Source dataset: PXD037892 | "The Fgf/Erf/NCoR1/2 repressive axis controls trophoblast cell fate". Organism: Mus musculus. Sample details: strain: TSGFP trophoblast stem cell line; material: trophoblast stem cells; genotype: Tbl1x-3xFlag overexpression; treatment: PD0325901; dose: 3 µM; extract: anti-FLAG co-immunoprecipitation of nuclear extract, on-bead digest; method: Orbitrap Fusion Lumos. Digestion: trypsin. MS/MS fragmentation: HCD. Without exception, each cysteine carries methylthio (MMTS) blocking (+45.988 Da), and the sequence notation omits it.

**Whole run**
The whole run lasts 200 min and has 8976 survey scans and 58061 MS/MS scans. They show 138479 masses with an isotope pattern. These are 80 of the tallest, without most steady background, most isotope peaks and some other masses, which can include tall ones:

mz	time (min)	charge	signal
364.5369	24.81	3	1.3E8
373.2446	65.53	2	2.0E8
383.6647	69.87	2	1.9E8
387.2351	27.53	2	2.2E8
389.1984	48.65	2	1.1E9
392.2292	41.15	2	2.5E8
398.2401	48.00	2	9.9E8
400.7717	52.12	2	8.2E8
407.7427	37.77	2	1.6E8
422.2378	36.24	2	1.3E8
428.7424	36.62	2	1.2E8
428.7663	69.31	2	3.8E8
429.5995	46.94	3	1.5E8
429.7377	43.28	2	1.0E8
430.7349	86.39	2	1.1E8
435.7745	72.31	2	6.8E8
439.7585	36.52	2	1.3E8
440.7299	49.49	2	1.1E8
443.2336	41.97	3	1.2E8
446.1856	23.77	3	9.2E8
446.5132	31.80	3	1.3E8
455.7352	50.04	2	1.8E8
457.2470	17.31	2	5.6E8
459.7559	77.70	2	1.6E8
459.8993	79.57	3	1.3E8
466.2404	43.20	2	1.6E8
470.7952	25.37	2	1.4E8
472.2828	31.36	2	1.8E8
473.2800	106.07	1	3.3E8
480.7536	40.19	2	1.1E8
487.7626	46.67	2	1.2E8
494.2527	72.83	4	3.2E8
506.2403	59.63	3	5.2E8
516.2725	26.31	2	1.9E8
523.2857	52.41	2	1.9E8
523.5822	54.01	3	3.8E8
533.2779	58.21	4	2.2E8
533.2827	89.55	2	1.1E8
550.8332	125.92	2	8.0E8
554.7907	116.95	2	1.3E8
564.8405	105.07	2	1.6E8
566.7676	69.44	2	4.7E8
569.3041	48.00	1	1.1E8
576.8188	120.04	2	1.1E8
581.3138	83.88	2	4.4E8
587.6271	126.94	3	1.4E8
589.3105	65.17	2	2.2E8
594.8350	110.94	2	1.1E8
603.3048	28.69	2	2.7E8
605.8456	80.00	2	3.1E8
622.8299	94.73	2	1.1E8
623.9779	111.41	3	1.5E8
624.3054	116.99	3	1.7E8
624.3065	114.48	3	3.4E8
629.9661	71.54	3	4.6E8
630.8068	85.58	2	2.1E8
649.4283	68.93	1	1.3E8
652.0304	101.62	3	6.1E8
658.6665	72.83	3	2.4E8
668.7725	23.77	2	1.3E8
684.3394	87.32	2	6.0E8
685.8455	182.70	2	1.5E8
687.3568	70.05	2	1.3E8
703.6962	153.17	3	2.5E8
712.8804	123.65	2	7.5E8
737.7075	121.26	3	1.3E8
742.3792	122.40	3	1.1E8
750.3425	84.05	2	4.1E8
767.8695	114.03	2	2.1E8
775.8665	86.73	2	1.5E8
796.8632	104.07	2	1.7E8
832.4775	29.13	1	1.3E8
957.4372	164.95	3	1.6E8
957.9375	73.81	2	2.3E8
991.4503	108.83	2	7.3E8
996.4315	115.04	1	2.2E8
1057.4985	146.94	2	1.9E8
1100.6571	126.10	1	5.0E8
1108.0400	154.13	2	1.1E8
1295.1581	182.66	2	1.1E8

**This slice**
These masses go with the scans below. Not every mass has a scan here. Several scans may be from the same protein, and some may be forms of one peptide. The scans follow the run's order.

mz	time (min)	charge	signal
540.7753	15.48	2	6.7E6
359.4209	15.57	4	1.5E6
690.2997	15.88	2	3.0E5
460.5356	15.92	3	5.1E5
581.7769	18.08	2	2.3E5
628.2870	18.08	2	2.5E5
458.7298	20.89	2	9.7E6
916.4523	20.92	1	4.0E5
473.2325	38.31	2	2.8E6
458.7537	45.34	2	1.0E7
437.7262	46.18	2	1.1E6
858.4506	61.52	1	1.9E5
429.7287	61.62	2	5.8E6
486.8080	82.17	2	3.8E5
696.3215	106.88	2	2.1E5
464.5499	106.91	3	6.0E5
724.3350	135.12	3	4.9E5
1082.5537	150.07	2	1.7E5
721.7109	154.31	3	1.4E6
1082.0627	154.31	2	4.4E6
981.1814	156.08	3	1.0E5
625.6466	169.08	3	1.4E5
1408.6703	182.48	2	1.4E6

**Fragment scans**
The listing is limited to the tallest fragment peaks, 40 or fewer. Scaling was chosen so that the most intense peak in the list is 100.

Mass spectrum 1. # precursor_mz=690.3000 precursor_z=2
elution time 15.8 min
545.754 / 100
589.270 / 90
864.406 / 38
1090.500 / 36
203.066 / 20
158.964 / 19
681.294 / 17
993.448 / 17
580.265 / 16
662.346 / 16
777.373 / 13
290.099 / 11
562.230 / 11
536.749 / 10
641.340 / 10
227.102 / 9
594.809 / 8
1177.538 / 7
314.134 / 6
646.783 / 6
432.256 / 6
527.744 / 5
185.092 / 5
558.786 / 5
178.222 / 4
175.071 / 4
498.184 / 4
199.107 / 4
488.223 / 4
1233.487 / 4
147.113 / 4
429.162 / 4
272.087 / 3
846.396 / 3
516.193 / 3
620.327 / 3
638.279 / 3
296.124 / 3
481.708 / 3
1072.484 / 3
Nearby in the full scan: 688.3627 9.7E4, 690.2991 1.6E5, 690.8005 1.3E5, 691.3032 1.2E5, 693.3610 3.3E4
Matched peaks:
147.113: y1+
432.256: y3+
662.346: y5+
777.373: y6+
864.406: y7+
993.448: y8+
1090.500: y9+
545.754: y9++
1177.538: y10+
589.270: y10++
646.783: y11++
203.066: b2+
290.099: b3+
516.193: b5+
1233.487: b11+
846.396: y7-H2O+
488.223: y8-H2O++
1072.484: y9-H2O+
536.749: y9-H2O++
580.265: y10-H2O++
272.087: b3-H2O+
498.184: b5-H2O+
175.071: a2+
681.294: precursor-H2O++
185.092: int. SP
199.107: int. PE-CO
227.102: int. PE
296.124: int. SPE-H2O
314.134: int. SPE
429.162: int. DSPE
Shortlist: {"SDSPESDTEREK": "99%"}
Source protein: Pre-mRNA-processing factor 40 homolog A (Prpf40a, Q9R1C7)

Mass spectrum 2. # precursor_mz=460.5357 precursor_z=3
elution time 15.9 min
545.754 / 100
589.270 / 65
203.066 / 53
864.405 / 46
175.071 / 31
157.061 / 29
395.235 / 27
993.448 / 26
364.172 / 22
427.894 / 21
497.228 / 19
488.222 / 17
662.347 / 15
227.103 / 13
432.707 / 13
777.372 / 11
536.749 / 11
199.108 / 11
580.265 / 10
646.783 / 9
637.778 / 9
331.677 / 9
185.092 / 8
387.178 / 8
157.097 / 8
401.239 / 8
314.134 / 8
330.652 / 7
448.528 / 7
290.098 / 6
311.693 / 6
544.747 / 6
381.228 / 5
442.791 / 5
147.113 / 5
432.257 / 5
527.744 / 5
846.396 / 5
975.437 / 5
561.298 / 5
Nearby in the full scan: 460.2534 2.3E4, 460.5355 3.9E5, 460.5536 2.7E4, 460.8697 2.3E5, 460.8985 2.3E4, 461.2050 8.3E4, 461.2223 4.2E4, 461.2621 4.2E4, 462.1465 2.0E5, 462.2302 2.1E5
The same neutral mass as scan 1, in a different charge state and at about the same time. Recurring here: scan 1's y3+, y5+, y6+, y7+, y8+, y9++, y10++ and y11++.
Matched peaks:
147.113: y1+
432.257: y3+
561.298: y4+
662.347: y5+
331.677: y5++
777.372: y6+
864.405: y7+
432.707: y7++
993.448: y8+
497.228: y8++
545.754: y9++
364.172: y9+++
589.270: y10++
646.783: y11++
203.066: b2+
290.098: b3+
846.396: y7-H2O+
975.437: y8-H2O+
488.222: y8-H2O++
536.749: y9-H2O++
580.265: y10-H2O++
637.778: y11-H2O++
175.071: a2+
157.097: int. SP-CO
185.092: int. SP
199.108: int. PE-CO
227.103: int. PE
314.134: int. SPE
Shortlist: {"SDSPESDTEREK": "99%"}
Source protein: Pre-mRNA-processing factor 40 homolog A (Prpf40a, Q9R1C7)

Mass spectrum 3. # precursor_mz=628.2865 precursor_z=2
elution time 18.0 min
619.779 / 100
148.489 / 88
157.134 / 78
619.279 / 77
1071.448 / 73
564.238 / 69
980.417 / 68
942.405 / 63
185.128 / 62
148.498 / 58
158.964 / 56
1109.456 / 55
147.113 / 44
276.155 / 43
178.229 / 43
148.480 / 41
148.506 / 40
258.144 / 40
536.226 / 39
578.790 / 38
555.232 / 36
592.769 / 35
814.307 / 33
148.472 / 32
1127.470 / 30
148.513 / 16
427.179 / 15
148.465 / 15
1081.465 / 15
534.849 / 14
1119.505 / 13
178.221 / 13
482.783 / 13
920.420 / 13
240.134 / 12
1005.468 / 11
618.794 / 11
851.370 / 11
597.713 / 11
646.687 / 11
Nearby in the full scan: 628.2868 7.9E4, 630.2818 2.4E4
Matched peaks:
147.113: y1+
276.155: y2+
427.179: y3+
814.307: y6+
942.405: y7+
1071.448: y8+
536.226: y8++
592.769: y9++
185.128: b2+
980.417: b8+
1109.456: b9+
555.232: b9++
258.144: y2-H2O+
157.134: a2+
1081.465: a9+
619.279: precursor-H2O++
619.779: precursor-NH3++
Shortlist: {"ALEKEEEEEK, carrying a sodium ion in place of a proton (+21.982 Da) at an undetermined site": "90%"}
Source protein: Pre-mRNA-processing factor 40 homolog A (Prpf40a, Q9R1C7)

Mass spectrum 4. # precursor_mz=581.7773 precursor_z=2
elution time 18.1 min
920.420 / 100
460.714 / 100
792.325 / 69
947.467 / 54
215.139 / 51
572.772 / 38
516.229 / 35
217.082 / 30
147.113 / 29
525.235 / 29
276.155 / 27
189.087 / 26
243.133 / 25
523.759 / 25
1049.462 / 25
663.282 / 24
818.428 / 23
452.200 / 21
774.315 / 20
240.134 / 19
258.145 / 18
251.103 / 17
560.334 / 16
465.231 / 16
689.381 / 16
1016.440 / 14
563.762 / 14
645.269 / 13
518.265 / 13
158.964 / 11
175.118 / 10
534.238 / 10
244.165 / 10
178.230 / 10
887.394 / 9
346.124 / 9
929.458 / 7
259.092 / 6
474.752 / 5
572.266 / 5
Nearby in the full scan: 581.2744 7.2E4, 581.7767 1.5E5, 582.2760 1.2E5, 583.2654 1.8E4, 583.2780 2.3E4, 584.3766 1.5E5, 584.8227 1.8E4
Against scan 3, the neutral mass is about 93.02 Da lighter. The two peak together, so the shorter may have broken off the longer in the ion source. Recurring here: that scan's y1+ and y2+. Moved by the same mass: scan 3's b8+ to 887.394 (b7+ here), b9+ to 1016.440 (b8+ here).
Matched peaks:
147.113: y1+
276.155: y2+
534.238: y4+
663.282: y5+
792.325: y6+
920.420: y7+
460.714: y7++
1049.462: y8+
525.235: y8++
243.133: b2+
887.394: b7+
1016.440: b8+
258.145: y2-H2O+
516.229: y4-H2O+
645.269: y5-H2O+
774.315: y6-H2O+
452.200: y7-NH3++
215.139: a2+
572.772: precursor-H2O++
259.092: int. EE
Shortlist: {"LEKEEEEEK": "99%"}
Source protein: Pre-mRNA-processing factor 40 homolog A (Prpf40a, Q9R1C7)

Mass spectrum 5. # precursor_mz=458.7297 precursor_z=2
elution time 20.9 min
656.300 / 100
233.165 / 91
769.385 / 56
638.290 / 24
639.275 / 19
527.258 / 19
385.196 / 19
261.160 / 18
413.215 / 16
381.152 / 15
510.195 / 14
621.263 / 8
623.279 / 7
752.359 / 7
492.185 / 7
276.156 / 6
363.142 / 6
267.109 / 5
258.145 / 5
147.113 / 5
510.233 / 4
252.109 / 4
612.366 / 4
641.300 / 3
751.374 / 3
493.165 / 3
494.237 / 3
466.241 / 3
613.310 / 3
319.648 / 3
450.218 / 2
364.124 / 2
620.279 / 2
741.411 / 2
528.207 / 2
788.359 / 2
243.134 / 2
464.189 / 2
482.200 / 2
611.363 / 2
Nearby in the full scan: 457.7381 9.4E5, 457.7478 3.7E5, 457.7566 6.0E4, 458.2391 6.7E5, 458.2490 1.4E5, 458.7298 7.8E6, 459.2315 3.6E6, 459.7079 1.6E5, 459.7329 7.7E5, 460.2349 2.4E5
Matched peaks:
147.113: y1+
276.156: y2+
413.215: y3+
527.258: y4+
656.300: y5+
769.385: y6+
385.196: y6++
261.160: b2+
641.300: b5+
258.145: y2-H2O+
510.233: y4-NH3+
638.290: y5-H2O+
639.275: y5-NH3+
319.648: y5-H2O++
751.374: y6-H2O+
752.359: y6-NH3+
233.165: a2+
613.310: a5+
450.218: precursor-NH3++
243.134: int. LE
252.109: int. NH
267.109: int. HE
363.142: int. ENH-H2O
381.152: int. ENH
494.237: int. LENH
510.195: int. ENHE
Shortlist: {"FLENHEK": "99%"}
Source protein: Pre-mRNA-processing factor 40 homolog A (Prpf40a, Q9R1C7)

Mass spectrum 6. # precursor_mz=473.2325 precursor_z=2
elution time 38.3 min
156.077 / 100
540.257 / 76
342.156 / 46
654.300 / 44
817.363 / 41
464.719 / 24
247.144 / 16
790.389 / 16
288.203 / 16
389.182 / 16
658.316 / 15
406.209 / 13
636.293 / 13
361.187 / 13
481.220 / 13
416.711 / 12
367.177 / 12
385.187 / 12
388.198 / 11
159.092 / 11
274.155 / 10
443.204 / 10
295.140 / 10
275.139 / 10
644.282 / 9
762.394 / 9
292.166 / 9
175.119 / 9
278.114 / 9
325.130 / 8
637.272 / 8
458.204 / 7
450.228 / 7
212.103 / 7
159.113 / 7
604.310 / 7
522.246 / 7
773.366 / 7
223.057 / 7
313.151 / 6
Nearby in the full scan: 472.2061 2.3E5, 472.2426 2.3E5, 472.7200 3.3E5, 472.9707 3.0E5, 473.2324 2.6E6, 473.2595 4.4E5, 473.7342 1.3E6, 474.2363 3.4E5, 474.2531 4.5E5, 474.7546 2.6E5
Matched peaks:
156.077: y1+
342.156: y2+
443.204: y3+
540.257: y4+
654.300: y5+
817.363: y6+
292.166: b2+
406.209: b3+
604.310: b5+
790.389: b6+
522.246: y4-H2O+
636.293: y5-H2O+
637.272: y5-NH3+
274.155: b2-H2O+
275.139: b2-NH3+
388.198: b3-H2O+
389.182: b3-NH3+
773.366: b6-NH3+
762.394: a6+
464.719: precursor-NH3++
212.103: int. NP
278.114: int. YN
295.140: int. NPT-H2O
313.151: int. NPT
367.177: int. PTW-H2O
385.187: int. PTW
159.092: W immonium
Shortlist: {"KYNPTWH": "99%"}
Source protein: Dynein light chain 1, cytoplasmic (Dynll1, P63168) (or a close relative)

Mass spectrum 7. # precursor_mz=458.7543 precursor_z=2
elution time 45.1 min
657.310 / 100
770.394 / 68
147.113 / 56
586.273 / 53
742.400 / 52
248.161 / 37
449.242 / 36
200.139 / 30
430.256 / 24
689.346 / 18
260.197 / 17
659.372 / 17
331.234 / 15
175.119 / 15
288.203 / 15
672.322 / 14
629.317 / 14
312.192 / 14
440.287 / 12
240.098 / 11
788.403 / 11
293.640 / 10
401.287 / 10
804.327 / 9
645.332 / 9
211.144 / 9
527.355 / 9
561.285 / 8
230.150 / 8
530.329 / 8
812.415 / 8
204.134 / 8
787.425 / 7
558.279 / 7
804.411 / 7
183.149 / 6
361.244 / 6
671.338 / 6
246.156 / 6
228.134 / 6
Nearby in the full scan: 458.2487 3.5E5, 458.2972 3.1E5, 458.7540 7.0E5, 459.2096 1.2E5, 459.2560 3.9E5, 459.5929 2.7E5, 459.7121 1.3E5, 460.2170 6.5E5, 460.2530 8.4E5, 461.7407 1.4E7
Matched peaks:
147.113: y1+
260.197: y2+
331.234: y3+
586.273: b4+
293.640: b4++
657.310: b5+
770.394: b6+
558.279: a4+
629.317: a5+
742.400: a6+
Shortlist: {"RNWEALK": "75%"}
Source protein: Pre-mRNA-processing factor 40 homolog A (Prpf40a, Q9R1C7), if the peptide is right

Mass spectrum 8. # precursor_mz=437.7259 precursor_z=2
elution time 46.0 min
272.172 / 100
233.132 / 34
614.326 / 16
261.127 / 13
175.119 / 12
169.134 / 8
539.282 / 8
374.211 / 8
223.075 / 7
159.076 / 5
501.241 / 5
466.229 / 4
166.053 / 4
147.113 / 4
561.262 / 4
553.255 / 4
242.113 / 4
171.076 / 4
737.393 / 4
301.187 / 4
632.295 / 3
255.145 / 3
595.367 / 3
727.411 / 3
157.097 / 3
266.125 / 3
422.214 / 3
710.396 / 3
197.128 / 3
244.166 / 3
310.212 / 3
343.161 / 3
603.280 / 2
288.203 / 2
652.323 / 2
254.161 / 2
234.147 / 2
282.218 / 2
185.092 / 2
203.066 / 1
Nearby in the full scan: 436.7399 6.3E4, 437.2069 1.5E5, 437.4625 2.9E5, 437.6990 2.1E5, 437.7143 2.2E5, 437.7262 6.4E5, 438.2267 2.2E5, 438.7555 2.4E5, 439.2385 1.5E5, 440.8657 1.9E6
Matched peaks:
175.119: y1+
272.172: y2+
501.241: y4+
614.326: y5+
727.411: y6+
261.127: b2+
374.211: b3+
603.280: b5+
254.161: y2-H2O+
255.145: y2-NH3+
197.128: b2-CH4SO+
310.212: b3-CH4SO+
539.282: b5-CH4SO+
233.132: a2+
343.161: int. IND
Shortlist: {"M(+15.99)IINDPR": "99%"}
Source protein: Pre-mRNA-processing factor 40 homolog A (Prpf40a, Q9R1C7)

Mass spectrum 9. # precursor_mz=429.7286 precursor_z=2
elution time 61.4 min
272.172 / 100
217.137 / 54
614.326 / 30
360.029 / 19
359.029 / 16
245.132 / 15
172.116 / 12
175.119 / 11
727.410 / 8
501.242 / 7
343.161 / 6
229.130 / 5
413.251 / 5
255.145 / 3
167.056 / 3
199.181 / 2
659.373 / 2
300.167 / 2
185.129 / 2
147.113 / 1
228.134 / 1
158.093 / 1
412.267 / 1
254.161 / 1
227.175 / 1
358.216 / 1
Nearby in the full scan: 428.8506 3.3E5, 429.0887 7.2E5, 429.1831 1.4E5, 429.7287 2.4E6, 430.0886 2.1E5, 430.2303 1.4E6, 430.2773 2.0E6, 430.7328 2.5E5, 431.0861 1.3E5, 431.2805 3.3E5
Against scan 8, the neutral mass is about 15.99 Da lighter. Recurring here: scan 8's y1+, y2+, y4+, y5+ and y6+. Shifted by that mass: scan 8's b2+ to 245.132, b3+ to 358.216.
Matched peaks:
175.119: y1+
272.172: y2+
501.242: y4+
614.326: y5+
727.410: y6+
245.132: b2+
358.216: b3+
158.093: y1-NH3+
254.161: y2-H2O+
255.145: y2-NH3+
217.137: a2+
199.181: int. II-CO
227.175: int. II
228.134: int. IN
343.161: int. IND
Shortlist: {"MIINDPR": "99%"}
Source protein: Pre-mRNA-processing factor 40 homolog A (Prpf40a, Q9R1C7)

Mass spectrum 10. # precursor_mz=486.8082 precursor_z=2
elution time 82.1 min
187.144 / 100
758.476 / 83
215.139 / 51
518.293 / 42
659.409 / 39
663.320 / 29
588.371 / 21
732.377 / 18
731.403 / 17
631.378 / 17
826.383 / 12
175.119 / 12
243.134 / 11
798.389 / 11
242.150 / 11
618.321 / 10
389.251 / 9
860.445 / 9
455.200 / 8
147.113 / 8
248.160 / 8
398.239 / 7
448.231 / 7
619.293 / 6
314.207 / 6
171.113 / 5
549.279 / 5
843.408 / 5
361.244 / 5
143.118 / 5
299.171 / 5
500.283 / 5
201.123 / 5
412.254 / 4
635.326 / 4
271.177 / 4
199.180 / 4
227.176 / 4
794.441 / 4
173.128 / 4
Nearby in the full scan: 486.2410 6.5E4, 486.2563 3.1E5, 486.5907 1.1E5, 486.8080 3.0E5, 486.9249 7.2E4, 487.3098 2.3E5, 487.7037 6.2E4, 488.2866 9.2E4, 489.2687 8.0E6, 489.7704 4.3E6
Matched peaks:
147.113: y1+
248.160: y2+
361.244: y3+
588.371: y6+
659.409: y7+
758.476: y8+
215.139: b2+
314.207: b3+
187.144: a2+
143.118: int. VA-CO
171.113: int. VA
199.180: int. LI-CO
227.176: int. LI
299.171: int. AGGL
Shortlist: {"TIVAGGLITK": "99%"}
Source protein: Pre-mRNA-processing factor 40 homolog A (Prpf40a, Q9R1C7)

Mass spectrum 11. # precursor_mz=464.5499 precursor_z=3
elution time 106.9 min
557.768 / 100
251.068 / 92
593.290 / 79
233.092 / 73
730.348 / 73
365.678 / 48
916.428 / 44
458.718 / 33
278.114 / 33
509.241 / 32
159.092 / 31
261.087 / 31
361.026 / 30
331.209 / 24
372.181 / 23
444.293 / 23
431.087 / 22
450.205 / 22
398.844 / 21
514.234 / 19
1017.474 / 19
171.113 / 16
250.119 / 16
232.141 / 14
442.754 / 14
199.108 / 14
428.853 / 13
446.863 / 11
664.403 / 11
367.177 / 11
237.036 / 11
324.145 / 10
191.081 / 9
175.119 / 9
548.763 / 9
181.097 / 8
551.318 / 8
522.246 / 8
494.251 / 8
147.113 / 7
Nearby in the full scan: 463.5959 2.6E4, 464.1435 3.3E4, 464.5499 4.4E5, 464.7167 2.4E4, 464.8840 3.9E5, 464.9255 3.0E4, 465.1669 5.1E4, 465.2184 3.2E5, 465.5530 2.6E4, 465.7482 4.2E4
Matched peaks:
175.119: y1+
232.141: y2+
331.209: y3+
444.293: y4+
593.290: y5+
730.348: y6+
365.678: y6++
916.428: y7+
458.718: y7++
1017.474: y8+
509.241: y8++
557.768: y9++
372.181: y9+++
278.114: b2+
450.205: y7-NH3++
548.763: y9-H2O++
261.087: b2-NH3+
250.119: a2+
171.113: int. PT-CO
181.097: int. PT-H2O
199.108: int. PT
324.145: int. WH
522.246: int. PTWH
159.092: W immonium
Shortlist: {"YNPTWHCIVGR": "99%"}
Source protein: Dynein light chain 1, cytoplasmic (Dynll1, P63168) (or a close relative)

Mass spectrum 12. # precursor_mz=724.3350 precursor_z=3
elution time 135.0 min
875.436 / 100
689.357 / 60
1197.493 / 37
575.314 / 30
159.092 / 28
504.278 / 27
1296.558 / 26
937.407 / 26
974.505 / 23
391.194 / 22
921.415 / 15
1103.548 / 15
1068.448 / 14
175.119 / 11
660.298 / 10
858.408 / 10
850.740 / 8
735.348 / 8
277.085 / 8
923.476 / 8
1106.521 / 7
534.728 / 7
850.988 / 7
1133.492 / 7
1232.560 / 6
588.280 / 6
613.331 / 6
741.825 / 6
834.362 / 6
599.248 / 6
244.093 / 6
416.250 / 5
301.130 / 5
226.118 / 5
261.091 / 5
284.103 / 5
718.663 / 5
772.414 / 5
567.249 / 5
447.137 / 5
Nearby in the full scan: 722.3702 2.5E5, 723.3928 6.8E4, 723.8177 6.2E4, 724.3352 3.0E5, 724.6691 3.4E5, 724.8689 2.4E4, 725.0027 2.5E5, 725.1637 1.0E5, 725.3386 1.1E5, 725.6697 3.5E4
Matched peaks:
175.119: y1+
391.194: y3+
504.278: y4+
575.314: y5+
689.357: y6+
875.436: y7+
974.505: y8+
1103.548: y9+
588.280: b5+
735.348: b6+
921.415: b8+
1068.448: b9+
534.728: b9++
1197.493: b10+
599.248: b10++
1296.558: b11+
741.825: b12++
834.362: b14++
858.408: y7-NH3+
1133.492: b10-CH4SO+
1232.560: b11-CH4SO+
718.663: precursor-NH3+++
277.085: int. EM(+15.99)
301.130: int. WN
159.092: W immonium
Shortlist: {"KAEQMFGEM(+15.99)EVWNAISER": "95%"}
Source protein: Pre-mRNA-processing factor 40 homolog A (Prpf40a, Q9R1C7)

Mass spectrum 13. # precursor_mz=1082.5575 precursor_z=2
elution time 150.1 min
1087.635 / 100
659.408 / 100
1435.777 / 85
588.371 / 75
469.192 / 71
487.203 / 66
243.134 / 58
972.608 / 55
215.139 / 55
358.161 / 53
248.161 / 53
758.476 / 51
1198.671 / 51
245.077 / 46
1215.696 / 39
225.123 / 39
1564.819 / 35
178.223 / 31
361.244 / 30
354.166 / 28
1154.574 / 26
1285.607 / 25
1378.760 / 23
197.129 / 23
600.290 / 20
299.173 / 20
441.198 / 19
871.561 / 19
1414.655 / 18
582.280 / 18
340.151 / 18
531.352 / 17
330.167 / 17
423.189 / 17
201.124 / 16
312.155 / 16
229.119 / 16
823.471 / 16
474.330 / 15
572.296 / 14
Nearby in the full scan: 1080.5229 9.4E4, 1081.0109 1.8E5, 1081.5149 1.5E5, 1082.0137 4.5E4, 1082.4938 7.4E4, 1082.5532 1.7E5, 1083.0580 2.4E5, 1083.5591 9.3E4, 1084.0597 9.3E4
Relative to scan 10, the neutral mass is about 1191.50 Da heavier. Recurring here: that scan's y2+, y3+, y6+, y7+ and y8+.
Matched peaks:
248.161: y2+
361.244: y3+
474.330: y4+
531.352: y5+
588.371: y6+
659.408: y7+
758.476: y8+
871.561: y9+
972.608: y10+
1087.635: y11+
1215.696: y12+
1378.760: y13+
1435.777: y14+
1564.819: y15+
243.134: b2+
487.203: b4+
600.290: b5+
1198.671: y12-NH3+
225.123: b2-H2O+
354.166: b3-H2O+
469.192: b4-H2O+
582.280: b5-H2O+
215.139: a2+
572.296: a5+
201.124: int. DL-CO
229.119: int. DL
245.077: int. ED
299.173: int. AGGL
312.155: int. N(+0.98)TI-H2O
330.167: int. N(+0.98)TI
340.151: int. LED-H2O
358.161: int. LED
Shortlist: {"ELEDLEGYQN(+0.98)TIVAGGLITK": "99%"}
Source protein: Pre-mRNA-processing factor 40 homolog A (Prpf40a, Q9R1C7)

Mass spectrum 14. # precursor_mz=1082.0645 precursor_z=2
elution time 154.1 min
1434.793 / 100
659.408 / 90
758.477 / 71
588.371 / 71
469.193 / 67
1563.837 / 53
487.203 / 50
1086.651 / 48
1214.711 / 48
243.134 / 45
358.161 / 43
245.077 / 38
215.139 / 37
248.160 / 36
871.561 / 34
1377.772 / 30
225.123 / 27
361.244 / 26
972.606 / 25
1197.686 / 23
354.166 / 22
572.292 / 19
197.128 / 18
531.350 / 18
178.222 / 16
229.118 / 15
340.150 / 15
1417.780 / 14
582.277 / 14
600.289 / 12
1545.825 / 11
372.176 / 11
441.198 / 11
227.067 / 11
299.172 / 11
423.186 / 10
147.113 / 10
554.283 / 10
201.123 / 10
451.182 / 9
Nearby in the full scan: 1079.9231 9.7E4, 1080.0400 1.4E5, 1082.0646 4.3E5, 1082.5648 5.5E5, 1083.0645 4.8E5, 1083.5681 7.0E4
Against scan 13, this peptide measures about 0.99 Da lighter. Shared peaks include scan 13's y2+, y3+, y5+, y6+, y7+, y8+, y9+ and y10+. Moved by the same mass: scan 13's y11+ to 1086.651, y12+ to 1214.711, y13+ to 1377.772, y14+ to 1434.793, y15+ to 1563.837.
Matched peaks:
147.113: y1+
248.160: y2+
361.244: y3+
531.350: y5+
588.371: y6+
659.408: y7+
758.477: y8+
871.561: y9+
972.606: y10+
1086.651: y11+
1214.711: y12+
1377.772: y13+
1434.793: y14+
1563.837: y15+
243.134: b2+
372.176: b3+
487.203: b4+
600.289: b5+
1197.686: y12-NH3+
1417.780: y14-NH3+
1545.825: y15-H2O+
225.123: b2-H2O+
354.166: b3-H2O+
469.193: b4-H2O+
582.277: b5-H2O+
215.139: a2+
572.292: a5+
201.123: int. DL-CO
227.067: int. ED-H2O
229.118: int. DL
245.077: int. ED
299.172: int. AGGL
340.150: int. LED-H2O
358.161: int. LED
Shortlist: {"ELEDLEGYQNTIVAGGLITK": "99%"}
Source protein: Pre-mRNA-processing factor 40 homolog A (Prpf40a, Q9R1C7)

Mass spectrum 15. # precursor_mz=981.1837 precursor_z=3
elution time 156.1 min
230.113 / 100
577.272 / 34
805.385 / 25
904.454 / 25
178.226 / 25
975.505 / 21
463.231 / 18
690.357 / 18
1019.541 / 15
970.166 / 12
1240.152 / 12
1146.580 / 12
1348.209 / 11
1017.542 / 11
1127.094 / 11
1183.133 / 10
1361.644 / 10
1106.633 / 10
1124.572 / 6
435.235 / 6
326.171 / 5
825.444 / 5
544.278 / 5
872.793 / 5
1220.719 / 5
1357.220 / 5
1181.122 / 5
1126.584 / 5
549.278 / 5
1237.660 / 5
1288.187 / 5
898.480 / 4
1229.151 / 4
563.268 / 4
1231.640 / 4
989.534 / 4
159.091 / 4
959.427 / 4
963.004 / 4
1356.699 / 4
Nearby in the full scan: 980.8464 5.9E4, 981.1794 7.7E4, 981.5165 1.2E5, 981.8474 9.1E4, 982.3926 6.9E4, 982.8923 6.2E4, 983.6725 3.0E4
Matched peaks:
898.480: y16++
963.004: y17++
1019.541: y18++
1126.584: y20++
1183.133: y21++
1240.152: y22++
577.272: b5+
690.357: b6+
805.385: b7+
904.454: b8+
1017.542: b9+
1146.580: b10+
1231.640: y22-NH3++
989.534: a9+
975.505: precursor-NH3+++
1127.094: y20++ isotope
Shortlist: {"LGEYNIDVLEGGEQFIDASKIIRHPK": "90%"}
Source protein: Anionic trypsin (Q29463, Bos taurus), a common contaminant

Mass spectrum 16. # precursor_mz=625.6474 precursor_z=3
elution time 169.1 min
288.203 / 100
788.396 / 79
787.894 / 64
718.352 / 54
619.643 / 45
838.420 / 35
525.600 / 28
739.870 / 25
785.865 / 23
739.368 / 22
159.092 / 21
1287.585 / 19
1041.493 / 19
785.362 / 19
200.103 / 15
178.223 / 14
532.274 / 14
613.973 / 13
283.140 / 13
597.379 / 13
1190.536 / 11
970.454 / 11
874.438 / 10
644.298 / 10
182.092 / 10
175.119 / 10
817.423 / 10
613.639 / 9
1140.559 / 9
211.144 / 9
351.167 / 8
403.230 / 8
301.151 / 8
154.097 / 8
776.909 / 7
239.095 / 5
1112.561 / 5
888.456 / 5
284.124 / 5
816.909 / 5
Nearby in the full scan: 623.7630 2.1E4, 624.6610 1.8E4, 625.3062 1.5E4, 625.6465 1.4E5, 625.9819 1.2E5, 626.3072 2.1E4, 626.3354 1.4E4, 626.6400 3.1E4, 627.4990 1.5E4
Matched peaks:
175.119: y1+
288.203: y2+
403.230: y3+
532.274: y4+
718.352: y5+
817.423: y6+
888.456: y7+
739.368: y12++
787.894: y13++
525.600: y13+++
838.420: y14++
200.103: b2+
301.151: b3+
351.167: y5-NH3++
182.092: b2-H2O+
283.140: b3-H2O+
284.124: b3-NH3+
970.454: b9-NH3+
1041.493: b10-NH3+
1140.559: b11-NH3+
619.643: precursor-H2O+++
211.144: int. PI
159.092: W immonium
739.870: y12++ isotope
788.396: y13++ isotope
Shortlist: {"QATPPIELDAVWEDIR plus a sodium ion in place of a proton (+21.982 Da), site not determined": "90%"}
Source protein: Pre-mRNA-processing factor 40 homolog A (Prpf40a, Q9R1C7)

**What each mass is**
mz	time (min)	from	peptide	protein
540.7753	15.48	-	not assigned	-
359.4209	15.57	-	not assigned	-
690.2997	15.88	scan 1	SDSPESDTEREK	Prpf40a
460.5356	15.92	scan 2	SDSPESDTEREK	Prpf40a
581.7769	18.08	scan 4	LEKEEEEEK	Prpf40a
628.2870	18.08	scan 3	ALEKEEEEEK with a sodium ion in place of a proton (+21.982 Da); the site is not settled	Prpf40a
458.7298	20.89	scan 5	FLENHEK	Prpf40a
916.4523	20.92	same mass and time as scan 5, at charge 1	FLENHEK	Prpf40a
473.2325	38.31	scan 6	KYNPTWH	Dynll1 (or a close relative)
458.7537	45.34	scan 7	RNWEALK (uncertain)	Prpf40a, if the peptide is right
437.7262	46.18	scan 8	M(+15.99)IINDPR	Prpf40a
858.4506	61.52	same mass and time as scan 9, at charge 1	MIINDPR	Prpf40a
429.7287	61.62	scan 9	MIINDPR	Prpf40a
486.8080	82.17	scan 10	TIVAGGLITK	Prpf40a
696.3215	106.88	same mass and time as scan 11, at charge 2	YNPTWHCIVGR	Dynll1 (or a close relative)
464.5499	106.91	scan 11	YNPTWHCIVGR	Dynll1 (or a close relative)
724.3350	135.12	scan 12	KAEQMFGEM(+15.99)EVWNAISER	Prpf40a
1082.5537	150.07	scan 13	ELEDLEGYQN(+0.98)TIVAGGLITK	Prpf40a
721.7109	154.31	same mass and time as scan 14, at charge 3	ELEDLEGYQNTIVAGGLITK	Prpf40a
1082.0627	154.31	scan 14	ELEDLEGYQNTIVAGGLITK	Prpf40a
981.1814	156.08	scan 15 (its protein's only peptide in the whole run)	LGEYNIDVLEGGEQFIDASKIIRHPK	Anionic trypsin (Q29463) of Bos taurus, a contaminant (rests on one peptide)
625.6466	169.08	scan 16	QATPPIELDAVWEDIR, carrying a sodium ion in place of a proton (+21.982 Da) at an undetermined site	Prpf40a
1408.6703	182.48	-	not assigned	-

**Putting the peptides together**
- Scans 1, 2, 3, 4, 5, 8, 9, 10, 12, 13, 14 and 16: 9 peptides of Pre-mRNA-processing factor 40 homolog A (Prpf40a, Q9R1C7). These scans cover residues 214-233, 417-423, 466-472, 481-498, 583-592, 752-767 and 879-890 of its 953 residues. Scan 7 may belong here too.
- Scans 6 and 11: 2 peptides of Dynein light chain 1, cytoplasmic (Dynll1, P63168). These scans cover residues 49-60 of its 89 residues. Each could also come from a close relative.